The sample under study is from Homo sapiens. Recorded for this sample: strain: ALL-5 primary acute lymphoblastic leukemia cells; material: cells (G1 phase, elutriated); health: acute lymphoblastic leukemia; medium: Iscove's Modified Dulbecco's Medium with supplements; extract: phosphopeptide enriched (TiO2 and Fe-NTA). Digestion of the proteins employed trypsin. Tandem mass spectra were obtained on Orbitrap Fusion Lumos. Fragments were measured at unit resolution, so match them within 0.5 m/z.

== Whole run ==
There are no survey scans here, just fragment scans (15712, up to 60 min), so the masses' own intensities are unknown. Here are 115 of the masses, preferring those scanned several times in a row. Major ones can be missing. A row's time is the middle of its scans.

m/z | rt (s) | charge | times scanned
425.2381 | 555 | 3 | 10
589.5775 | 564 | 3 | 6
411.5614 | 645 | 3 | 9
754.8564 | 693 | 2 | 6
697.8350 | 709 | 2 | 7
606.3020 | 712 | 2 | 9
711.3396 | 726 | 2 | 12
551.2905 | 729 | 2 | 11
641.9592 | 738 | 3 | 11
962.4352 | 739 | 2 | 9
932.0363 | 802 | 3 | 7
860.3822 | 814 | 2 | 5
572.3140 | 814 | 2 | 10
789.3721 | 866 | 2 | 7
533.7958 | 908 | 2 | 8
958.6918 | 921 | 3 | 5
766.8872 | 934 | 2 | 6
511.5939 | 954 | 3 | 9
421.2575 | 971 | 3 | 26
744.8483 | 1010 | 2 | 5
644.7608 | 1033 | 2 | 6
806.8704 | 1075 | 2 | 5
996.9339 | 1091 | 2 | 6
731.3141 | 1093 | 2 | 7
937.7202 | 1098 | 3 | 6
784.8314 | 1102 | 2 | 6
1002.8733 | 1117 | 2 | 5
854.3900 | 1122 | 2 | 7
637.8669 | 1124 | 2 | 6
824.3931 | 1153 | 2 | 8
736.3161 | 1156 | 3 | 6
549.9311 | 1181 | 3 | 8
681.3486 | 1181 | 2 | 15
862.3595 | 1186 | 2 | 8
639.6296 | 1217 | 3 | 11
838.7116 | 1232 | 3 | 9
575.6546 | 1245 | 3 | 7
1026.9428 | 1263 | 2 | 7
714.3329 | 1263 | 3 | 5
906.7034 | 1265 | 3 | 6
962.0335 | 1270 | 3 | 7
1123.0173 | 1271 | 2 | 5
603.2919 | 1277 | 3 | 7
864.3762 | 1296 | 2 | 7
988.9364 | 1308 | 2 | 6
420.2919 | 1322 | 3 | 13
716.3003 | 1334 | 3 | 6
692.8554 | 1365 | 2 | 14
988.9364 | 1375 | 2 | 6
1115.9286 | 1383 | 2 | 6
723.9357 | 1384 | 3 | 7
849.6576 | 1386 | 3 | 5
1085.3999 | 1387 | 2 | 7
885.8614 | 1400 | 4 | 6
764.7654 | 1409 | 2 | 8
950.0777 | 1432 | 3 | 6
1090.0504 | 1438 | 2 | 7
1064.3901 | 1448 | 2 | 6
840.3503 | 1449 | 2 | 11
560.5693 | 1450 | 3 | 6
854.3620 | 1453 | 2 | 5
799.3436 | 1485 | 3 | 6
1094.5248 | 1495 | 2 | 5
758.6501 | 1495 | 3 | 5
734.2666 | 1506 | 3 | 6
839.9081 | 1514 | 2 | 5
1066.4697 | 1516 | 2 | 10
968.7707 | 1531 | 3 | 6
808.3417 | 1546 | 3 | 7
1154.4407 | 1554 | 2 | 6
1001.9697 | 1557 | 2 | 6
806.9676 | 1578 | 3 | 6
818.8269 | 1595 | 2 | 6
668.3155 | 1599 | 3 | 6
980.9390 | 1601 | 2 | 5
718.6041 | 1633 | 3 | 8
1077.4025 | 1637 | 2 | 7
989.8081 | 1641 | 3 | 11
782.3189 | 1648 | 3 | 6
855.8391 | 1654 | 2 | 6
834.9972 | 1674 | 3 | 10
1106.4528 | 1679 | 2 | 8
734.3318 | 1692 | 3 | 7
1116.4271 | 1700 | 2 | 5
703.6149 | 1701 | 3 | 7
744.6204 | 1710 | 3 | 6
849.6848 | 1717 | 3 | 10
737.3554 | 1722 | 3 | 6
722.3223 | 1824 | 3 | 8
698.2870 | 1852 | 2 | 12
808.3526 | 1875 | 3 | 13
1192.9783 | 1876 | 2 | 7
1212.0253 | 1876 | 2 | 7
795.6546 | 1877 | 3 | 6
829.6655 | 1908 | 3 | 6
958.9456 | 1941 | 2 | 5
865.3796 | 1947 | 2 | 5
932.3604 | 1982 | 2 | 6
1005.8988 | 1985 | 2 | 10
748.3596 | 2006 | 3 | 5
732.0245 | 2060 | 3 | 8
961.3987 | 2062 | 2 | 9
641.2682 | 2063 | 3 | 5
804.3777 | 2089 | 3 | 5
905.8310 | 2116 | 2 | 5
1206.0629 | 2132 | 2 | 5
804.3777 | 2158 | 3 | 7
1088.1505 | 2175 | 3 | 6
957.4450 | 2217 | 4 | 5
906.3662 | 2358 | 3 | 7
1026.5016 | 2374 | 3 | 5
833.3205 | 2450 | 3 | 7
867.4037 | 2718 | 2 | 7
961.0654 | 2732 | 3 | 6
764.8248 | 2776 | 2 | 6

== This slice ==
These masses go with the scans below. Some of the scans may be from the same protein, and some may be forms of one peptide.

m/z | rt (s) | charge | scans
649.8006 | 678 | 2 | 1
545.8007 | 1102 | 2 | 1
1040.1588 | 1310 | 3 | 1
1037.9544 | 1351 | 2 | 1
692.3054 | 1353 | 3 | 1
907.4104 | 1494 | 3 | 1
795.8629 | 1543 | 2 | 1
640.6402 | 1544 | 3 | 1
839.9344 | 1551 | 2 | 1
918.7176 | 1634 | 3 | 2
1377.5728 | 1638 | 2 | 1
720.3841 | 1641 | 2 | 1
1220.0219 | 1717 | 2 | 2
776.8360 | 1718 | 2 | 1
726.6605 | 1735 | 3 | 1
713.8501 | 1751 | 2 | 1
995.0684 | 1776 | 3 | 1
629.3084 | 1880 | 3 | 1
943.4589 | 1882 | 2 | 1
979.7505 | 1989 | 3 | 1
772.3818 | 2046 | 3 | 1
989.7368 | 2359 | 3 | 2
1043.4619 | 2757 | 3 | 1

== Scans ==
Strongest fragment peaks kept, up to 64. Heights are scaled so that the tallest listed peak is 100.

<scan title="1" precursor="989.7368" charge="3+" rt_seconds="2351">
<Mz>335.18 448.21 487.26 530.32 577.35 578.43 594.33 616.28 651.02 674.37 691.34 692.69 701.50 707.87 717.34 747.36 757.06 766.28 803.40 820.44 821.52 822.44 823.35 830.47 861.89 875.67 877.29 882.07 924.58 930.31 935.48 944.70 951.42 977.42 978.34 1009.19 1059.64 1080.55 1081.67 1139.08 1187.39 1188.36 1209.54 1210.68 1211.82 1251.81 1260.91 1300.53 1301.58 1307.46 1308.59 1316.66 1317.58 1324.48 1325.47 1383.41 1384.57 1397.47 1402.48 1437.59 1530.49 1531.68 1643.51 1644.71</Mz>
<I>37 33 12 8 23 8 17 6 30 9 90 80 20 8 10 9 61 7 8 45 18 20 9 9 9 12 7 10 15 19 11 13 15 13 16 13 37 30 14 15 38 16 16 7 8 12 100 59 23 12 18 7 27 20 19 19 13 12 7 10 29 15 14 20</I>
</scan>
Marked peaks: {"1260.91": "b19++", "691.34": "y5+", "757.06": "b11-H2O++", "1300.53": "b9+", "820.44": "y6+", "1187.39": "b8+", "1059.64": "b7+", "335.18": "y2+", "448.21": "y3+", "651.02": "b9++", "1080.55": "y8+", "1530.49": "b11+", "577.35": "y4+", "1301.58": "b9+ iso1", "701.50": "b10++", "1324.48": "y10+", "822.44": "b12++", "1325.47": "y10+ iso1", "930.31": "b6+", "821.52": "y6+ iso1", "1188.36": "b8+ iso1", "1209.54": "y9+", "951.42": "y7+", "1139.08": "b17++", "1531.68": "b11+ iso1", "1081.67": "y8+ iso1", "1643.51": "b12+", "1009.19": "b15++", "944.70": "b14++", "1307.46": "y10-NH3+", "1397.47": "b21++", "935.48": "b14-H2O++", "882.07": "y14-H2O++", "1437.59": "y11+", "674.37": "y5-NH3+", "578.43": "y4+ iso1", "803.40": "y6-NH3+", "1211.82": "b19-H3PO4++", "530.32": "b7++", "1210.68": "y9+ iso1", "766.28": "b11++"}
Rank 1: (tmt)-SSS(ph)DDEEQLTELDEEMENEIC(cam)R
Estimated probability: 40%
Also possible: (tmt)-SS(ph)SDDEEQLTELDEEMENEIC(cam)R, probability 35%; (tmt)-S(ph)SSDDEEQLTELDEEMENEIC(cam)R, probability 25%
Source protein: Protein SAAL1 (SAAL1, Q96ER3)

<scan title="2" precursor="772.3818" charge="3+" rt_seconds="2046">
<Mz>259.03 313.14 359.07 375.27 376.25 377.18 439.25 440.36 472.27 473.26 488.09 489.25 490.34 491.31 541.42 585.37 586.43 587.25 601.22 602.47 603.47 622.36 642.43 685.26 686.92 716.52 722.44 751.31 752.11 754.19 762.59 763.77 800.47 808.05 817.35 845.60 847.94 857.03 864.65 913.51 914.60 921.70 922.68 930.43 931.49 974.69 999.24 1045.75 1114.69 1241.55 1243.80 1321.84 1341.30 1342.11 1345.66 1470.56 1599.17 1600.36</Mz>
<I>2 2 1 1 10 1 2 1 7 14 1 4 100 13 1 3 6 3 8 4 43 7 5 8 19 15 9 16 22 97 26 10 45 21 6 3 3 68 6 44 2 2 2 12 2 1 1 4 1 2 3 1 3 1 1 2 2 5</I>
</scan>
Marked peaks: {"490.34": "y2+", "857.03": "b12++", "800.47": "b11++", "913.51": "b13++", "603.47": "y3+", "808.05": "b12-H3PO4++", "686.92": "b10-H3PO4++", "751.31": "b11-H3PO4++", "716.52": "y4+", "473.26": "y2-NH3+", "491.31": "y2+ iso1", "930.43": "b6+", "376.25": "y1+", "601.22": "b3+", "622.36": "b9-H3PO4++", "864.65": "b13-H3PO4++", "586.43": "y3-NH3+", "817.35": "b5+", "847.94": "b12-H2O++", "585.37": "y3-H2O+", "845.60": "y5+", "1470.56": "b10+", "931.49": "b6+ iso1", "377.18": "y1+ iso1"}
Rank 1: (tmt)-EIESEIDS(ph)EEELINK(tmt)
Estimated probability: 95%
Also possible: none
Source protein: DNA replication licensing factor MCM6 (MCM6, Q14566)

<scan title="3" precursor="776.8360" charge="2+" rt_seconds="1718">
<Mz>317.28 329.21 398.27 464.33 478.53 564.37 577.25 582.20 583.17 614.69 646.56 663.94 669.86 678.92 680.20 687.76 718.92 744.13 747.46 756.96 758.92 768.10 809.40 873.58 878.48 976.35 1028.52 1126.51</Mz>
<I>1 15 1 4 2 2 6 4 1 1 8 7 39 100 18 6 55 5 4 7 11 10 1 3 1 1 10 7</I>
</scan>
Marked peaks: {"680.20": "y6+", "329.21": "y3+", "768.10": "prec-H2O++", "646.56": "b4-H3PO4+", "1126.51": "b8-H3PO4+", "577.25": "b3+", "744.13": "b4+", "582.20": "y6-H3PO4+", "464.33": "b2+", "873.58": "b5+", "878.48": "y8-H3PO4+", "398.27": "y4-H3PO4+", "317.28": "b1+"}
Rank 1: (tmt)-SFLS(ph)EPSS(ph)PGR
Estimated probability: 90%
Also possible: (tmt)-SFLS(ph)EPS(ph)SPGR, probability 5%
Source protein: Protein virilizer homolog (VIRMA, Q69YN4)

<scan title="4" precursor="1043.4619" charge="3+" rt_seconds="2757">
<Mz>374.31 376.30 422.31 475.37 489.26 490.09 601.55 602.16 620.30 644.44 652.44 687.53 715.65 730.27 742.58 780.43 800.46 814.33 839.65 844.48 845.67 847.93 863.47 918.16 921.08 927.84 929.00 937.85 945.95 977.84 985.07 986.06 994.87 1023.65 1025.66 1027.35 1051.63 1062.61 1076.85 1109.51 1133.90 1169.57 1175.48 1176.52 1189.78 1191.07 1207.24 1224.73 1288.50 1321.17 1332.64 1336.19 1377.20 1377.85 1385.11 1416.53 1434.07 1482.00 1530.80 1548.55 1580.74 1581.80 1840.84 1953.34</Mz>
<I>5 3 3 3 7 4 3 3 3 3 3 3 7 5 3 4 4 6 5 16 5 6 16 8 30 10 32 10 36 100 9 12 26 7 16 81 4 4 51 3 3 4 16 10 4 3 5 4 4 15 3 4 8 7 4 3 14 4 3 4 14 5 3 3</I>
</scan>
Marked peaks: {"977.84": "b15++ or y8+", "1027.35": "b16++", "1076.85": "b17++ or y9+", "921.08": "b14++", "1175.48": "y10+", "863.47": "y7+", "1580.74": "b12+", "1434.07": "b23++", "1176.52": "y10+ iso1", "1377.20": "b22++", "489.26": "y4+", "374.31": "b2+", "839.65": "b13++", "1581.80": "b12+ iso1", "800.46": "a6+", "376.30": "y3+", "652.44": "y5+", "1840.84": "b14+", "1109.51": "b9-H3PO4+", "475.37": "b3+"}
Rank 1: (tmt)-GSTEGS(ph)ESYEEDPYLVVNPNYLLED
Estimated probability: 35%
Also possible: (tmt)-GSTEGSESY(ph)EEDPYLVVNPNYLLED, probability 30%; (tmt)-GSTEGSES(ph)YEEDPYLVVNPNYLLED, probability 25%
Source protein: DNA replication licensing factor MCM6 (MCM6, Q14566)

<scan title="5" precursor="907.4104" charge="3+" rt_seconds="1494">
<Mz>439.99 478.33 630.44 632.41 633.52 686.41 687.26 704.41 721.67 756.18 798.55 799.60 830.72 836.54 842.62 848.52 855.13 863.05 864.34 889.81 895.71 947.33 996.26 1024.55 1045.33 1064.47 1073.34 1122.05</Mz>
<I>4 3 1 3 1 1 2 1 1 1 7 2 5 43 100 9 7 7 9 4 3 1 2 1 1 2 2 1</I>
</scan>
Marked peaks: {"864.34": "y14++ or b13++", "798.55": "b6-H3PO4+", "439.99": "y7++", "895.71": "b7-H3PO4+", "632.41": "b4+", "478.33": "y3+", "799.60": "b6-H3PO4+ iso1", "687.26": "y11++", "633.52": "b4+ iso1"}
Rank 1: (tmt)-LSTTPS(ph)PTSS(ph)LHEDGVEDFRR
Estimated probability: 45%
Also possible: (tmt)-LSTTPS(ph)PTS(ph)SLHEDGVEDFRR, probability 25%; (tmt)-LSTTPS(ph)PT(ph)SSLHEDGVEDFRR, probability 10%; (tmt)-LSTTPSPTS(ph)S(ph)LHEDGVEDFRR, probability 5%
Source protein: TOX high mobility group box family member 4 (TOX4, O94842)

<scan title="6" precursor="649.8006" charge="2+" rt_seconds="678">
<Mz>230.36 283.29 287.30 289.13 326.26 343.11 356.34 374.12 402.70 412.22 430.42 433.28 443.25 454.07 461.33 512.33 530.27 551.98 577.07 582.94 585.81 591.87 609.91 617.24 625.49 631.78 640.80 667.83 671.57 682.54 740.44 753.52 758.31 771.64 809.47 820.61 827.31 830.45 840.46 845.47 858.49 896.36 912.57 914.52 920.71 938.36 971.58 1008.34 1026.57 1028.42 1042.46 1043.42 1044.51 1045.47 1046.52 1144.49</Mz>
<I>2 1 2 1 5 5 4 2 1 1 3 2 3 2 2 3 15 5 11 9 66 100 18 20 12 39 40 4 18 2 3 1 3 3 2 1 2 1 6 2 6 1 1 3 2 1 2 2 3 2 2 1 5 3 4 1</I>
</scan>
Marked peaks: {"640.80": "prec-H2O++", "671.57": "y7+", "609.91": "b4-H2O+", "530.27": "b4-H3PO4+", "858.49": "b8-H3PO4+", "326.26": "y3-NH3+", "343.11": "y3+", "356.34": "b2-H3PO4+", "758.31": "y8+", "914.52": "y10-H3PO4+", "1026.57": "b10-H3PO4+", "443.25": "b3-H3PO4+", "430.42": "y4+", "740.44": "y8-H2O+", "454.07": "b2+", "845.47": "y9+", "827.31": "y9-H2O+"}
Rank 1: (tmt)-GS(ph)SSGPSSPAR
Estimated probability: 65%
Also possible: (tmt)-GSSS(ph)GPSSPAR, probability 25%; (tmt)-GSS(ph)SGPSSPAR, probability 5%
Source protein: Microtubule-associated tumor suppressor candidate 2 (MTUS2, Q5JR59)

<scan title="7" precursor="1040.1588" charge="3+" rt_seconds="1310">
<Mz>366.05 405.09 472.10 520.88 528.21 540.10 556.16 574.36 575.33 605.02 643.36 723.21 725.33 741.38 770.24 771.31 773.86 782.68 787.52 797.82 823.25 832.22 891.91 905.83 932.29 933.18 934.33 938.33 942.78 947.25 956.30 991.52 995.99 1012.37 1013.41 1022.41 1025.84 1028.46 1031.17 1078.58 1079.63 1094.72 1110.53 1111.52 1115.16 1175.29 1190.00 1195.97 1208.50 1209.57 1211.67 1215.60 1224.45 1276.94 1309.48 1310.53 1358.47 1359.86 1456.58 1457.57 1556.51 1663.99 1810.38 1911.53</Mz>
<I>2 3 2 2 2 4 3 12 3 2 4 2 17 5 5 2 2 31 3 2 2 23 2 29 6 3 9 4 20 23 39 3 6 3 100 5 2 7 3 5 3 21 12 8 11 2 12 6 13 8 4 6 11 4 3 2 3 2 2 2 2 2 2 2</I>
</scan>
Marked peaks: {"1013.41": "y10-H3PO4+", "956.30": "b14++", "782.68": "b11++", "905.83": "b13++", "947.25": "b14-H2O++", "832.22": "b12++", "725.33": "b10++", "1208.50": "y11+", "1110.53": "y11-H3PO4+", "574.36": "y5+", "1190.00": "b19++", "1224.45": "b20-H3PO4++", "1209.57": "y11+ iso1", "741.38": "y6+", "1022.41": "y9-H2O+", "1078.58": "b6+", "1211.67": "y12-H3PO4+", "643.36": "y6-H3PO4+", "540.10": "b6++", "991.52": "b5+", "1309.48": "y12+", "1031.17": "b16-H2O++", "575.33": "y5+ iso1", "1456.58": "y13+", "1457.57": "y13+ iso1", "1359.86": "b23-H3PO4++", "1310.53": "y12+ iso1"}
Rank 1: (tmt)-SK(tmt)ETSSPGTDDVFTPAPSDS(ph)PSSQR
Estimated probability: 95%
Also possible: none
Source protein: Sodium/hydrogen exchanger 1 (SLC9A1, P19634)

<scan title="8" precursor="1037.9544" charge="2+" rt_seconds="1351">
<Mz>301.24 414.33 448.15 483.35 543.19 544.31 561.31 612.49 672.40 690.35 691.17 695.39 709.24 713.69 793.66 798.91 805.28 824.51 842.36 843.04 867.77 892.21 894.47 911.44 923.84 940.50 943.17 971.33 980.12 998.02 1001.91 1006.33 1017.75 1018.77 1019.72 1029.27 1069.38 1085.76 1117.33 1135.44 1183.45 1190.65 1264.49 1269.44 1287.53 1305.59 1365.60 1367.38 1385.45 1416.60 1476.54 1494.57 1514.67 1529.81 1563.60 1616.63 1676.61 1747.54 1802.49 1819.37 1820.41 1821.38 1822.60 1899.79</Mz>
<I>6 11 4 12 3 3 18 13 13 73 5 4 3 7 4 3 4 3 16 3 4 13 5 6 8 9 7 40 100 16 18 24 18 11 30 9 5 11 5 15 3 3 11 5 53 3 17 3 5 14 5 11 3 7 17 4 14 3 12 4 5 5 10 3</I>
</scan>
Marked peaks: {"690.35": "y6+", "1287.53": "b10-H3PO4+", "971.33": "b7-H3PO4+", "1006.33": "y9+", "561.31": "y5+", "1365.60": "y12+", "1563.60": "y14-H3PO4+", "842.36": "b6-H3PO4+", "1135.44": "y10+", "1416.60": "b11-H3PO4+", "1676.61": "y15-H3PO4+", "892.21": "y8+", "672.40": "y6-H2O+", "483.35": "b3-H3PO4+", "414.33": "b2+", "1494.57": "y13+", "1264.49": "y11+", "940.50": "b6+", "1029.27": "prec-H2O++", "1529.81": "b12-H3PO4+", "301.24": "b1+", "1385.45": "b10+", "1117.33": "y10-H2O+", "691.17": "y6+ iso1", "1069.38": "b7+", "1476.54": "y13-H2O+", "805.28": "y7+", "448.15": "y4+", "1616.63": "b13-H3PO4+", "1183.45": "b8+", "544.31": "y5-NH3+", "1514.67": "b11+", "543.19": "y5-H2O+"}
Rank 1: (tmt)-AIS(ph)ETEENSDELSGER
Estimated probability: 99%
Also possible: none
Source protein: E3 ubiquitin-protein ligase Mdm2 (MDM2, Q00987)

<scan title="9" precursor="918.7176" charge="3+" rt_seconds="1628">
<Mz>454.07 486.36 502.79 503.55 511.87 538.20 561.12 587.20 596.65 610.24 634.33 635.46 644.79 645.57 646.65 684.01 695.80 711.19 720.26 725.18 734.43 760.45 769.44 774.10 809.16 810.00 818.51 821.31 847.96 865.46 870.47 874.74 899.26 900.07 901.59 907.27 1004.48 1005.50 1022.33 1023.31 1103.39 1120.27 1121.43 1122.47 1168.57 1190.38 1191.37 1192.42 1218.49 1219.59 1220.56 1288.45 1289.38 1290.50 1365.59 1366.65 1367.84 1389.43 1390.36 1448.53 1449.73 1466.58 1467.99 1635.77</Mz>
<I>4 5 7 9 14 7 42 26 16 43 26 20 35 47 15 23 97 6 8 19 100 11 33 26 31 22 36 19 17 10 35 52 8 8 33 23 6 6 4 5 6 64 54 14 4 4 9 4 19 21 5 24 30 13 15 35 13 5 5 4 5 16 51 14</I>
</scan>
Marked peaks: {"1120.27": "y9+", "1121.43": "y9+ iso1", "818.51": "y14++", "644.79": "y11++", "809.16": "b14-H2O++", "634.33": "b4+", "1288.45": "y11+", "821.31": "y6+", "1218.49": "b10+", "1466.58": "b12+", "1365.59": "b11+", "511.87": "y9-H3PO4++", "1635.77": "y14+", "1191.37": "y10+", "720.26": "y13-H3PO4++", "502.79": "b8++", "1004.48": "b8+", "1103.39": "y9-NH3+", "1389.43": "y12+", "1023.31": "y8+", "1390.36": "y12+ iso1", "1192.42": "y10+ iso1", "1190.38": "y11-H3PO4+", "1022.33": "y9-H3PO4+", "1448.53": "b12-H2O+"}
Rank 1: (tmt)-ETSSPGTDDVFTPAPSDS(ph)PS(ph)SQR
Estimated probability: 35%
Also possible: (tmt)-ETSSPGTDDVFTPAPSDS(ph)PSS(ph)QR, probability 25%; (tmt)-ETSSPGTDDVFTPAPSDSPS(ph)S(ph)QR, probability 25%
Source protein: Sodium/hydrogen exchanger 1 (SLC9A1, P19634)

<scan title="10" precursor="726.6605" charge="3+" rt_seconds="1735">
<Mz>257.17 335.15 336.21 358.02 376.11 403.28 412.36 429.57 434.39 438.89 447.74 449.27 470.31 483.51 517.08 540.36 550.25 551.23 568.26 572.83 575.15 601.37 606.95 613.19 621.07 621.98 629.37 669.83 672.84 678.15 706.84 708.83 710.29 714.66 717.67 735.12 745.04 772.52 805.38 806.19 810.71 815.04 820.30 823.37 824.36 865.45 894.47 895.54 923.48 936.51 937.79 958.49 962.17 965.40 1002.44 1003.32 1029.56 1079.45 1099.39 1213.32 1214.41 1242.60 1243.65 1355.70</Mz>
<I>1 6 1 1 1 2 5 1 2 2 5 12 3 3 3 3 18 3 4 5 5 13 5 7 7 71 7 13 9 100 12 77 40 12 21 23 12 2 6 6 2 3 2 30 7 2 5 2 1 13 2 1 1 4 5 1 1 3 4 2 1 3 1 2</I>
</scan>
Marked peaks: {"678.15": "y11++ or b12++", "621.98": "b11++", "710.29": "y5+", "823.37": "y6+ or b7+", "735.12": "b13++", "550.25": "y4+", "936.51": "y7+", "449.27": "y3+", "629.37": "b12-H3PO4++", "335.15": "y2+", "1002.44": "b17++", "894.47": "b8+", "572.83": "b11-H3PO4++", "1099.39": "y8+", "965.40": "b9+", "568.26": "b4+", "470.31": "b4-H3PO4+", "551.23": "y4+ iso1", "1242.60": "b11+", "815.04": "b14++", "1079.45": "b10+", "895.54": "b8+ iso1", "1243.65": "b11+ iso1"}
Rank 1: (tmt)-GGGS(ph)PSAAANYLLC(cam)TNC(cam)R
Estimated probability: 90%
Also possible: (tmt)-GGGSPS(ph)AAANYLLC(cam)TNC(cam)R, probability 5%
Source protein: Sestrin-3 (SESN3, P58005)

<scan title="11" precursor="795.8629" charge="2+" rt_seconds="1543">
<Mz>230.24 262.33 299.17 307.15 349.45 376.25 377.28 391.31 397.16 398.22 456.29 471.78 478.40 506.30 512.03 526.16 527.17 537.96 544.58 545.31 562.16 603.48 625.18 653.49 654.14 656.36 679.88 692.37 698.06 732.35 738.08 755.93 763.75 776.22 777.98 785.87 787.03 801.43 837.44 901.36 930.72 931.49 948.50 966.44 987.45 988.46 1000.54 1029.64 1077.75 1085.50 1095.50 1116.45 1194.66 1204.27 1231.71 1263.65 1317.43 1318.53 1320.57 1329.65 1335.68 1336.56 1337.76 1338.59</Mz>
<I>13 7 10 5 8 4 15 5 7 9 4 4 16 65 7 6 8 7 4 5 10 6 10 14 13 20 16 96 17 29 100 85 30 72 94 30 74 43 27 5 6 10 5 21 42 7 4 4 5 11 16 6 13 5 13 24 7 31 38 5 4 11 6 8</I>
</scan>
Marked peaks: {"787.03": "prec-H2O++", "1318.53": "b9-H3PO4+", "837.44": "y6+", "966.44": "y7+", "656.36": "b4-H3PO4+", "1095.50": "y8+", "478.40": "b2-H2O+", "1194.66": "y9+", "562.16": "y4+", "931.49": "b6-H3PO4+", "625.18": "b3+", "398.22": "b2-H3PO4+", "527.17": "b3-H3PO4+", "397.16": "b1+", "901.36": "b5+", "545.31": "y4-NH3+", "948.50": "y7-H2O+", "1029.64": "b6+"}
Rank 1: (tmt)-S(ph)VEEFQC(cam)LNR
Estimated probability: 99%
Also possible: none
Source protein: Cyclin-dependent kinase 11A (CDK11A, Q9UQ88) (or a close relative)

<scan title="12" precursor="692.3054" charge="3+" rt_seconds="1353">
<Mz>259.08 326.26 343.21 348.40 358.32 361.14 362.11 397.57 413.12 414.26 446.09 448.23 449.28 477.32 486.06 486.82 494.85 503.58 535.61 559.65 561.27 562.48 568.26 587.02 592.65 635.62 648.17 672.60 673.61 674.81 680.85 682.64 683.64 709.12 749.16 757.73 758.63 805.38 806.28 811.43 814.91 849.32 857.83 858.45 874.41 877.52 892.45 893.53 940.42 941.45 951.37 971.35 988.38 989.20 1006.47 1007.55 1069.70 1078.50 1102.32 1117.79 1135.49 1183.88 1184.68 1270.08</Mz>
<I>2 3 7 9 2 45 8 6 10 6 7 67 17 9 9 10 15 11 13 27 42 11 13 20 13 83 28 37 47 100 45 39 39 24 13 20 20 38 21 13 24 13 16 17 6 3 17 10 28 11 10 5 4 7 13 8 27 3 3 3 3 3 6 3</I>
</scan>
Same neutral mass as scan 8, at another charge and at about the same time. The peaks in common include scan 8's b6+, y4+, y5+, y7+, y8+, y9+ and y10+.
Marked peaks: {"635.62": "b9++", "448.23": "y4+", "361.14": "y3+", "561.27": "y5+", "805.38": "y7+", "940.42": "b6+", "709.12": "b11-H3PO4++", "806.28": "y7+ iso1", "757.73": "b11++", "587.02": "b9-H3PO4++", "892.45": "y8+", "449.28": "y4+ iso1", "857.83": "b13++", "494.85": "y9-H2O++", "811.43": "b5+", "1006.47": "y9+", "568.26": "y10++", "592.65": "b8++", "503.58": "y9++", "941.45": "b6+ iso1", "893.53": "y8+ iso1", "951.37": "b15++", "1007.55": "y9+ iso1", "362.11": "y3+ iso1", "343.21": "y3-H2O+", "874.41": "y8-H2O+", "971.35": "b7-H3PO4+", "988.38": "y9-H2O+", "877.52": "b14-H2O++", "1135.49": "y10+"}
Rank 1: (tmt)-AIS(ph)ETEENSDELSGER
Estimated probability: 90%
Also possible: (tmt)-AISET(ph)EENSDELSGER, probability 5%
Source protein: E3 ubiquitin-protein ligase Mdm2 (MDM2, Q00987)

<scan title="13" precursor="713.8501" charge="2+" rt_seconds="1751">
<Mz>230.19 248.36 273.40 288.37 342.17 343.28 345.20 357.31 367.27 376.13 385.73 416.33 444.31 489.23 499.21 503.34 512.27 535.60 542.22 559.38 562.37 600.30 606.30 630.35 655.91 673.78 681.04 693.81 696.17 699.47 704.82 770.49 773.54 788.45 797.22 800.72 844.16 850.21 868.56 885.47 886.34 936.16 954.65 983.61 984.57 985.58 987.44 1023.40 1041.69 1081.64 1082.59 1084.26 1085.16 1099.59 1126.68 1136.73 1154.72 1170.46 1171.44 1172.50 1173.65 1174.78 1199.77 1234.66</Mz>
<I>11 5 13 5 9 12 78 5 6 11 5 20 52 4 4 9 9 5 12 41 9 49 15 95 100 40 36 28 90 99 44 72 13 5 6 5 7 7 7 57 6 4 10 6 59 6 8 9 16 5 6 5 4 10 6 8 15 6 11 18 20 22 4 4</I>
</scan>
Marked peaks: {"699.47": "b4-H3PO4+ or y7-H3PO4+", "630.35": "y6+ or b3+", "345.20": "b1+", "770.49": "b5-H3PO4+", "984.57": "y9-H3PO4+", "885.47": "y8-H3PO4+", "444.31": "b2+", "704.82": "prec-H2O++", "559.38": "y5+", "416.33": "a2+", "1154.72": "b9-H3PO4+", "542.22": "y9++ or y5-NH3+", "886.34": "y8-H3PO4+ iso1", "1082.59": "y9+", "985.58": "y9-H3PO4+ iso1", "288.37": "y2+", "357.31": "y3-H2O+", "1234.66": "b9-H2O+"}
Rank 1: (tmt)-DVWS(ph)APSSLR
Estimated probability: 95%
Also possible: none
Source protein: Ubiquitin carboxyl-terminal hydrolase 43 (USP43, Q70EL4)

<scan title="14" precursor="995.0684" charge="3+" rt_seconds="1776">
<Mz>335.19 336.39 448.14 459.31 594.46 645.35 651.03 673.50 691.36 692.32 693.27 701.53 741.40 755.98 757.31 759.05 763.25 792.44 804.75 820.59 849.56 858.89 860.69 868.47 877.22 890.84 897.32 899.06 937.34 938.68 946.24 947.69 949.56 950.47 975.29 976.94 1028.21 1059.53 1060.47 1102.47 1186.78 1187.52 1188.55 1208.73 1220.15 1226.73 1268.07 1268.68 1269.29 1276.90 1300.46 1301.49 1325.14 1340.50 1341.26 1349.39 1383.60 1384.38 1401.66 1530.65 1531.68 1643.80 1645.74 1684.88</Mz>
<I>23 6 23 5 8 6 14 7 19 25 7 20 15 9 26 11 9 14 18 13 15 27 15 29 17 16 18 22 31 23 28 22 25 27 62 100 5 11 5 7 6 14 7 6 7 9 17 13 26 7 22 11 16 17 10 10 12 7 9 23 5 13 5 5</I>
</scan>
Marked peaks: {"950.47": "y7-NH3+", "1530.65": "b11+", "335.19": "y2+", "448.14": "y3+", "1300.46": "b9+", "899.06": "y14++", "701.53": "b10++", "691.36": "y5+", "1340.50": "y10+", "1325.14": "b20++ or y21-H2O++", "1187.52": "b8+", "1643.80": "b12+", "1268.68": "b19++", "1383.60": "b10-H2O+", "1059.53": "b7+", "1301.49": "b9+ iso1", "1401.66": "b10+", "594.46": "b8++", "1188.55": "b8+ iso1", "1531.68": "b11+ iso1", "1060.47": "b7+ iso1"}
Rank 1: (tmt)-SSS(ph)DDEEQLTELDEEM(ox)ENEIC(cam)R
Estimated probability: 40%
Also possible: (tmt)-SS(ph)SDDEEQLTELDEEM(ox)ENEIC(cam)R, probability 40%; (tmt)-S(ph)SSDDEEQLTELDEEM(ox)ENEIC(cam)R, probability 10%
Source protein: Protein SAAL1 (SAAL1, Q96ER3)

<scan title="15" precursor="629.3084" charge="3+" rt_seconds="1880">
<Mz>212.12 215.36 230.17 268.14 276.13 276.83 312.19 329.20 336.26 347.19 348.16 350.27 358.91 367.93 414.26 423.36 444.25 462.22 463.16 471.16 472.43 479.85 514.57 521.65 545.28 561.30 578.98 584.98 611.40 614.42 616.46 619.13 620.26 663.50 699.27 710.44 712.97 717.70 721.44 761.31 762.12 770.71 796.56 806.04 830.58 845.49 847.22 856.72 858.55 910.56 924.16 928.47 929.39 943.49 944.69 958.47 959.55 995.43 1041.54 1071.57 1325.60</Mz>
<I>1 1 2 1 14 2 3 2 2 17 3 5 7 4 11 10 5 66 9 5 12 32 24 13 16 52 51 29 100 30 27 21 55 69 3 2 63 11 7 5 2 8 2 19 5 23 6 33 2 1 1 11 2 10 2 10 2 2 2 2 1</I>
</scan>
Marked peaks: {"663.50": "b10++", "462.22": "y4+", "712.97": "b11++", "561.30": "y5+", "578.98": "b9-H3PO4++", "856.72": "b14++", "479.85": "b7++", "614.42": "b10-H3PO4++", "616.46": "b4+", "514.57": "b8-H3PO4++", "845.49": "b6+", "806.04": "b13++", "347.19": "y3+", "545.28": "b3+", "276.13": "y2+", "521.65": "y9++", "472.43": "y9-H3PO4++", "928.47": "y8+", "943.49": "y9-H3PO4+", "423.36": "b6++", "958.47": "b7+", "463.16": "y4+ iso1", "770.71": "b12++", "444.25": "y4-H2O+", "1041.54": "y9+", "929.39": "y8+ iso1", "944.69": "y9-H3PO4+ iso1", "959.55": "b7+ iso1", "1071.57": "y10-H3PO4+", "1325.60": "b10+"}
Rank 1: (tmt)-DTVATQLS(ph)EAVDATR
Estimated probability: 99%
Also possible: none
Source protein: Perilipin-3 (PLIN3, O60664)

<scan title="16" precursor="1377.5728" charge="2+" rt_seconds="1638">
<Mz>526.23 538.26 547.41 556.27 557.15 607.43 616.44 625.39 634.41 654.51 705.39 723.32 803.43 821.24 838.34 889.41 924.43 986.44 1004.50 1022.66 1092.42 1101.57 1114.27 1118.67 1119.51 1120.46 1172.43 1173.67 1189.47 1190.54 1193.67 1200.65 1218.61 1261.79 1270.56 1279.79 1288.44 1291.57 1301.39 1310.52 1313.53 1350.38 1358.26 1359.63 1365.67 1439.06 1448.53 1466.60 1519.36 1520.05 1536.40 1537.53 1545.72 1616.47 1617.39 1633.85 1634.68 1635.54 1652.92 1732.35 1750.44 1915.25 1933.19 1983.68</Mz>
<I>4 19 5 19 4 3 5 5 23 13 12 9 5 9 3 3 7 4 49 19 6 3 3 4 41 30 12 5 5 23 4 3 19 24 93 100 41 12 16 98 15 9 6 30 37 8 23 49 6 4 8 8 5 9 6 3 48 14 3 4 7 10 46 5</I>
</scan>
Marked peaks: {"1466.60": "b12+", "1004.50": "b8+", "1634.68": "b14+", "1119.51": "b9+", "1288.44": "y11+", "1365.67": "b11+", "1190.54": "y11-H3PO4+ or a10+", "634.41": "b4+", "1448.53": "b12-H2O+", "1218.61": "b10+", "1022.66": "y9-H3PO4+", "556.27": "y5-H3PO4+", "654.51": "y5+", "1291.57": "y12-H3PO4+", "723.32": "y6-H3PO4+", "821.24": "y6+", "1536.40": "y13+", "924.43": "y16-H2O++", "803.43": "y6-H2O+", "616.44": "b4-H2O+", "547.41": "b3+", "1189.47": "y22-H2O++", "1545.72": "b13-H2O+", "986.44": "b8-H2O+", "1652.92": "y15-H3PO4+", "889.41": "b7+", "1200.65": "b10-H2O+", "1101.57": "b9-H2O+", "838.34": "y7-H3PO4+"}
Rank 1: (tmt)-ETSSPGTDDVFTPAPSDS(ph)PSS(ph)QR
Estimated probability: 50%
Also possible: (tmt)-ETSSPGTDDVFTPAPSDS(ph)PS(ph)SQR, probability 50%
Source protein: Sodium/hydrogen exchanger 1 (SLC9A1, P19634)

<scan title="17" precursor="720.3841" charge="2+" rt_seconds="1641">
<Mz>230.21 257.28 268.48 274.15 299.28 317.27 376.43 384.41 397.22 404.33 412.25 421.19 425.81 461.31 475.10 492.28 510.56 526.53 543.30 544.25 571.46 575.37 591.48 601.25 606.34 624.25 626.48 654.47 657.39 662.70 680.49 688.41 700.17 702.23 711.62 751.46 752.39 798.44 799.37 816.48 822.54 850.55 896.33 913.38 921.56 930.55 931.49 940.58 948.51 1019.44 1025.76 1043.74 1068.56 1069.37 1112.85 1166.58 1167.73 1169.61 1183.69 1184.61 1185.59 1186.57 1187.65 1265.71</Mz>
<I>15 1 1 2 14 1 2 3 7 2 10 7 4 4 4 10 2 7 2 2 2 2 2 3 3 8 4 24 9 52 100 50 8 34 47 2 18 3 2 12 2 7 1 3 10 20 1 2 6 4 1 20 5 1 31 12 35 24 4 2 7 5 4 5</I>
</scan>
Marked peaks: {"688.41": "y6+", "711.62": "prec-H2O++", "1167.73": "b9-H3PO4+", "654.47": "b4-H3PO4+", "1043.74": "y9+", "930.55": "y8+", "752.39": "b4+", "1166.58": "b8+", "816.48": "y7+", "492.28": "y4+ or b2-H2O+", "921.56": "b7-H3PO4+", "412.25": "b2-H3PO4+", "624.25": "b3+", "421.19": "y3+", "397.22": "b1+", "850.55": "b6-H3PO4+", "948.51": "b6+", "1068.56": "b8-H3PO4+", "1265.71": "b9+", "1019.44": "b7+", "798.44": "y7-H2O+", "606.34": "b3-H2O+", "404.33": "y3-NH3+", "274.15": "y2+", "591.48": "y5+", "751.46": "b5-H3PO4+", "1069.37": "b8-H3PO4+ iso1"}
Rank 1: (tmt)-S(ph)INQPVAFVR
Estimated probability: 99%
Also possible: none
Source protein: SRA stem-loop-interacting RNA-binding protein, mitochondrial (SLIRP, Q9GZT3)

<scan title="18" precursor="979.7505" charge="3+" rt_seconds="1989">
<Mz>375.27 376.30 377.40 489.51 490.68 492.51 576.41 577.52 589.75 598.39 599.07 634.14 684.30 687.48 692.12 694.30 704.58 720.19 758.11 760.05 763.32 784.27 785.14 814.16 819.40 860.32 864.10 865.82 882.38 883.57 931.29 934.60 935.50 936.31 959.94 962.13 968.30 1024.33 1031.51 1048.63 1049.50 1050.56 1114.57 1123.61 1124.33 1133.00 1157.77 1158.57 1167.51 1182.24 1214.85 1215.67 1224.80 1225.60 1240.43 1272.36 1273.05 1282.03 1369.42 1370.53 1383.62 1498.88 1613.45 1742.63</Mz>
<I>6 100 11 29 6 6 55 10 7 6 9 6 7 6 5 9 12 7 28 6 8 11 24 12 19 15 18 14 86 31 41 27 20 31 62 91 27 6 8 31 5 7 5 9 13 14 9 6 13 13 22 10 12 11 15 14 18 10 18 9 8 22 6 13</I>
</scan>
Marked peaks: {"376.30": "y1+", "882.38": "b6-H3PO4+", "576.41": "y3+", "931.29": "y13++", "1048.63": "y7+", "883.57": "b6-H3PO4+ iso1", "936.31": "b13-H2O++", "489.51": "y2+", "934.60": "y6+", "785.14": "y11++", "1214.85": "y18++", "935.50": "y6+ iso1", "819.40": "y5+", "1369.42": "b9+", "1240.43": "b8+", "1742.63": "b12+", "704.58": "y4+", "1224.80": "b18++", "377.40": "y1+ iso1", "577.52": "y3+ iso1", "1370.53": "b9+ iso1", "1031.51": "y7-NH3+", "720.19": "y10++", "684.30": "b4+", "598.39": "y8++", "1613.45": "b11+", "687.48": "y4-NH3+", "490.68": "y2+ iso1", "1049.50": "y7+ iso1"}
Rank 1: (tmt)-LS(ph)SSS(ph)EPYEEDEFNDDQSIK(tmt)
Estimated probability: 25%
Also possible: (tmt)-LSS(ph)SS(ph)EPYEEDEFNDDQSIK(tmt), probability 25%; (tmt)-LSSS(ph)S(ph)EPYEEDEFNDDQSIK(tmt), probability 15%; (tmt)-LSS(ph)S(ph)SEPYEEDEFNDDQSIK(tmt), probability 10%
Source protein: SWI/SNF-related matrix-associated actin-dependent regulator of chromatin subfamily A containing DEAD/H box 1 (SMARCAD1, Q9H4L7), if the peptide is right

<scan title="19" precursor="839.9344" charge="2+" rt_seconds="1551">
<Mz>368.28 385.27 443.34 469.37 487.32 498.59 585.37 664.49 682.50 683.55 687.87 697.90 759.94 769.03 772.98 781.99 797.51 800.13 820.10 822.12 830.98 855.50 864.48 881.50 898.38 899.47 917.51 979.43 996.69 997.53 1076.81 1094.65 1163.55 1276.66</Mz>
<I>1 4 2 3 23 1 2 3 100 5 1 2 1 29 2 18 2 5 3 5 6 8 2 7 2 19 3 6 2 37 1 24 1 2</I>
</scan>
Marked peaks: {"682.50": "y6+", "997.53": "y9+ or b7+", "1094.65": "y10+", "487.32": "b3-H3PO4+", "899.47": "b7-H3PO4+", "881.50": "y8-NH3+", "830.98": "prec-H2O++", "979.43": "b7-H2O+", "385.27": "y3+", "797.51": "y7+", "1276.66": "b10-H2O+", "864.48": "b6-H2O+", "996.69": "b8-H3PO4+"}
Rank 1: (tmt)-STS(ph)PVTDPSIPIR
Estimated probability: 90%
Also possible: (tmt)-S(ph)TSPVTDPSIPIR, probability 5%
Source protein: ETS-related transcription factor Elf-4 (ELF4, Q99607)

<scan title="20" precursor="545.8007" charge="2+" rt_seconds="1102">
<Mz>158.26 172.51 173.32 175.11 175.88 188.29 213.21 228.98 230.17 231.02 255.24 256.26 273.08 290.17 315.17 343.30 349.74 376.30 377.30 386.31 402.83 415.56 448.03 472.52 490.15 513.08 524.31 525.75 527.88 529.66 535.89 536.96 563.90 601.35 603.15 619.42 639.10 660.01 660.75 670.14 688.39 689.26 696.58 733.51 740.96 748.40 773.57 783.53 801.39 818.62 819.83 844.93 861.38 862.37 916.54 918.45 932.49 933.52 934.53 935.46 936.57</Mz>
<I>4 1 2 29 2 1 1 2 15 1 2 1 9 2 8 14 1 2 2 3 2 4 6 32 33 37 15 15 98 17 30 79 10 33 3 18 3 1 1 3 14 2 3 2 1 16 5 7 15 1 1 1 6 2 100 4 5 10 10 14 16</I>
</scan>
Marked peaks: {"916.54": "b6+", "536.96": "prec-H2O++", "490.15": "y4+", "601.35": "b3+", "472.52": "b2+", "175.11": "y1+", "619.42": "y5+", "748.40": "y6+", "801.39": "b5+", "343.30": "b1+", "688.39": "b4+", "273.08": "y2-NH3+", "315.17": "a1+", "783.53": "b5-H2O+", "773.57": "a5+", "158.26": "y1-NH3+", "386.31": "y3-NH3+", "689.26": "b4+ iso1", "290.17": "y2+"}
Rank 1: (tmt)-IEESIDR
Estimated probability: 99%
Also possible: none
Source protein: DNA replication licensing factor MCM6 (MCM6, Q14566)

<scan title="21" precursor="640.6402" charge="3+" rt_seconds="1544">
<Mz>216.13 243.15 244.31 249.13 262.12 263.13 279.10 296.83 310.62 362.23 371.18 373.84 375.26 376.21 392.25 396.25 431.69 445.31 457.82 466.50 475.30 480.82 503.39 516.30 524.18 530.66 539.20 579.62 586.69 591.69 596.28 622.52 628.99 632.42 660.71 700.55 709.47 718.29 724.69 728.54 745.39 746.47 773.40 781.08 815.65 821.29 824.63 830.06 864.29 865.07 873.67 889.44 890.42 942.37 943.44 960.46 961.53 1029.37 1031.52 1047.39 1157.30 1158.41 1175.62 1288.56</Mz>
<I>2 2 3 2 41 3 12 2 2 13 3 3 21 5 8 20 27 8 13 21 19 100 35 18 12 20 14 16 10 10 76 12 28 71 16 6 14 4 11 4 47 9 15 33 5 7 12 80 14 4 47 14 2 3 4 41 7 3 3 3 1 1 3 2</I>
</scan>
Marked peaks: {"480.82": "y8++ or b7++", "830.06": "b13++", "596.28": "b10-H3PO4++", "632.42": "y5+", "745.39": "y6+", "873.67": "b14++ or y7+", "960.46": "b7+", "262.12": "y2+", "503.39": "y4+", "781.08": "b13-H3PO4++", "431.69": "b7-H3PO4++", "375.26": "y3+", "475.30": "b8-H3PO4++", "516.30": "y9++", "660.71": "b11-H3PO4++", "773.40": "b12++", "539.20": "b9-H3PO4++", "889.44": "b6+", "709.47": "b11++", "524.18": "b8++", "824.63": "b14-H3PO4++", "724.69": "b12-H3PO4++", "746.47": "y6+ iso1", "445.31": "b6++", "961.53": "b7+ iso1", "700.55": "b11-H2O++", "376.21": "y3+ iso1", "718.29": "b4+", "728.54": "y6-NH3+", "943.44": "b7-NH3+", "1175.62": "b9+", "1031.52": "y9+", "1047.39": "b8+", "244.31": "y2-H2O+", "942.37": "b7-H2O+", "890.42": "b6+ iso1", "1288.56": "b10+"}
Rank 1: (tmt)-S(ph)YSAGNASQLEQLSR
Estimated probability: 70%
Also possible: (tmt)-SYS(ph)AGNASQLEQLSR, probability 25%
Source protein: KN motif and ankyrin repeat domain-containing protein 1 (KANK1, Q14678)

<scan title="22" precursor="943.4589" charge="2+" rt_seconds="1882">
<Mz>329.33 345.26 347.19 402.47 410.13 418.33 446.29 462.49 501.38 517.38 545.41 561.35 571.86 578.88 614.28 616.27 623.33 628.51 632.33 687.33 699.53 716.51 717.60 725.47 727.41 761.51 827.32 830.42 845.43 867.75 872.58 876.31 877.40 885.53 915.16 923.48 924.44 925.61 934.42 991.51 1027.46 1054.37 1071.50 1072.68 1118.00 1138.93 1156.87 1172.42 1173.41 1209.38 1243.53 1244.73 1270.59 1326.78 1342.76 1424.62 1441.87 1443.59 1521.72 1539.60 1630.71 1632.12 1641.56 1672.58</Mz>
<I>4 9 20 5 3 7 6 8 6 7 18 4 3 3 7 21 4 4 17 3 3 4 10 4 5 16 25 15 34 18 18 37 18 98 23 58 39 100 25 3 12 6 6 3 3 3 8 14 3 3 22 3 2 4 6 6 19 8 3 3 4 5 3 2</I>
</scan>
Same neutral mass as scan 15, in a different charge state and at about the same time. The peaks in common include that scan's b3+, b4+, b6+, y3+, y4+ and y5+.
Marked peaks: {"845.43": "b6+", "934.42": "prec-H2O++", "827.32": "b6-H2O+", "1243.53": "y12-H3PO4+", "616.27": "b4+", "347.19": "y3+", "1441.87": "b12-H3PO4+", "545.41": "b3+", "632.33": "y6+", "761.51": "y7+", "830.42": "y8-H3PO4+", "1172.42": "y11-H3PO4+", "1027.46": "b8-H3PO4+", "717.60": "b5+", "345.26": "b1+", "1156.87": "b9-H3PO4+", "462.49": "y4+", "1443.59": "y14-H3PO4+", "517.38": "a3+", "614.28": "y6-H2O+", "418.33": "a2+", "1071.50": "y10-H3PO4+", "1424.62": "b11+", "446.29": "b2+", "1342.76": "y13-H3PO4+", "329.33": "y3-H2O+", "561.35": "y5+", "1326.78": "b11-H3PO4+", "1072.68": "y10-H3PO4+ iso1", "1539.60": "b12+", "699.53": "b5-H2O+", "1521.72": "b12-H2O+", "1173.41": "y11-H3PO4+ iso1", "1270.59": "y11+"}
Rank 1: (tmt)-DTVATQLS(ph)EAVDATR
Estimated probability: 99%
Also possible: none
Source protein: Perilipin-3 (PLIN3, O60664)

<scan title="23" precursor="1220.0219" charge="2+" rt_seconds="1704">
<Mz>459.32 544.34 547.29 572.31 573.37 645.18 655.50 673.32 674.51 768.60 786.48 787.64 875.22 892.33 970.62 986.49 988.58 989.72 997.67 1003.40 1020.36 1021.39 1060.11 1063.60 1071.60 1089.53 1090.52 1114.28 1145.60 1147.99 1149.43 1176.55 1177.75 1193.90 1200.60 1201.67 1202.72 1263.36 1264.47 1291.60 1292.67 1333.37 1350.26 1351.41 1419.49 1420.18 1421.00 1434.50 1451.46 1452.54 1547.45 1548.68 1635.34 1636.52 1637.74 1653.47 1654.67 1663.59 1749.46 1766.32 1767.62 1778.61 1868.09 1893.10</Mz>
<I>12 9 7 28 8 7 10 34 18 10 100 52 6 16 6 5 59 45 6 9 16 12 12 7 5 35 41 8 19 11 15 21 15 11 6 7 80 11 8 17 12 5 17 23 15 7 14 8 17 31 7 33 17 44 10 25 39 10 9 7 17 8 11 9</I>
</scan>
Marked peaks: {"1089.53": "y9+", "1548.68": "y13+", "1176.55": "y10+", "1020.36": "b6+", "1419.49": "y12+", "1149.43": "b7+", "1021.39": "b6+ iso1", "459.32": "y3+", "1263.36": "b8+", "1264.47": "b8+ iso1", "645.18": "y5+", "1071.60": "y9-H2O+", "1333.37": "b9-NH3+"}
Rank 1: (tmt)-AIS(ph)ET(ph)EENSDELSGERQR
Estimated probability: 35%
Also possible: none
Source protein: E3 ubiquitin-protein ligase Mdm2 (MDM2, Q00987), if the peptide is right

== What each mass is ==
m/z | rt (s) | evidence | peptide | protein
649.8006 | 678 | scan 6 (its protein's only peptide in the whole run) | (tmt)-GS(ph)SSGPSSPAR (site uncertain) | MTUS2 (rests on one peptide)
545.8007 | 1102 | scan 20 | (tmt)-IEESIDR | MCM6
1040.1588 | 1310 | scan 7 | (tmt)-SK(tmt)ETSSPGTDDVFTPAPSDS(ph)PSSQR | SLC9A1
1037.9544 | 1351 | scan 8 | (tmt)-AIS(ph)ETEENSDELSGER | MDM2
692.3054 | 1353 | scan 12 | (tmt)-AIS(ph)ETEENSDELSGER (site uncertain) | MDM2
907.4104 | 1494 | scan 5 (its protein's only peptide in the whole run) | (tmt)-LSTTPS(ph)PTSS(ph)LHEDGVEDFRR (site uncertain) | TOX4 (rests on one peptide)
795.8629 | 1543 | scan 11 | (tmt)-S(ph)VEEFQC(cam)LNR | CDK11A (or a close relative)
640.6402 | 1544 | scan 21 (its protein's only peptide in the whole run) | (tmt)-S(ph)YSAGNASQLEQLSR (site uncertain) | KANK1 (rests on one peptide)
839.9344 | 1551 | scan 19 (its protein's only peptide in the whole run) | (tmt)-STS(ph)PVTDPSIPIR (site uncertain) | ELF4 (rests on one peptide)
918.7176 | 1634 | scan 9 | (tmt)-ETSSPGTDDVFTPAPSDS(ph)PS(ph)SQR (site uncertain) | SLC9A1
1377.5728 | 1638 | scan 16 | (tmt)-ETSSPGTDDVFTPAPSDS(ph)PSS(ph)QR (site uncertain) | SLC9A1
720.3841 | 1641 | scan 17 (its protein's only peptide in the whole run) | (tmt)-S(ph)INQPVAFVR | SLIRP (rests on one peptide)
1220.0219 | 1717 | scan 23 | (tmt)-AIS(ph)ET(ph)EENSDELSGERQR (only a guess) | MDM2, if the peptide is right
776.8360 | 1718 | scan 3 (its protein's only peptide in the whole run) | (tmt)-SFLS(ph)EPSS(ph)PGR (site uncertain) | VIRMA (rests on one peptide)
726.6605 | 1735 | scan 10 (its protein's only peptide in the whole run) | (tmt)-GGGS(ph)PSAAANYLLC(cam)TNC(cam)R (site uncertain) | SESN3 (rests on one peptide)
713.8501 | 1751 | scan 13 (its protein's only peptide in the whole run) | (tmt)-DVWS(ph)APSSLR | USP43 (rests on one peptide)
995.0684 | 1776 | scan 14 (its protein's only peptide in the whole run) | (tmt)-SSS(ph)DDEEQLTELDEEM(ox)ENEIC(cam)R (site uncertain) | SAAL1 (rests on one peptide)
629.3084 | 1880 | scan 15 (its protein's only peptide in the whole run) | (tmt)-DTVATQLS(ph)EAVDATR | PLIN3 (rests on one peptide)
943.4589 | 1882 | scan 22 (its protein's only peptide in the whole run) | (tmt)-DTVATQLS(ph)EAVDATR | PLIN3 (rests on one peptide)
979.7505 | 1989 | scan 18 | (tmt)-LS(ph)SSS(ph)EPYEEDEFNDDQSIK(tmt) (only a guess) | SMARCAD1, if the peptide is right
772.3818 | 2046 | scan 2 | (tmt)-EIESEIDS(ph)EEELINK(tmt) | MCM6
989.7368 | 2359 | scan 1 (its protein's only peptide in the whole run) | (tmt)-SSS(ph)DDEEQLTELDEEMENEIC(cam)R (site uncertain) | SAAL1 (rests on one peptide)
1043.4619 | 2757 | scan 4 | (tmt)-GSTEGS(ph)ESYEEDPYLVVNPNYLLED (site uncertain) | MCM6

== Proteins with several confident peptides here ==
- Scans 2, 4 and 20: 3 peptides of DNA replication licensing factor MCM6 (MCM6, Q14566). These scans cover residues 559-565, 755-769 and 797-821 of its 821 residues.
- Scans 7, 9 and 16: 2 peptides of Sodium/hydrogen exchanger 1 (SLC9A1, P19634). These scans cover residues 766-790 of its 815 residues.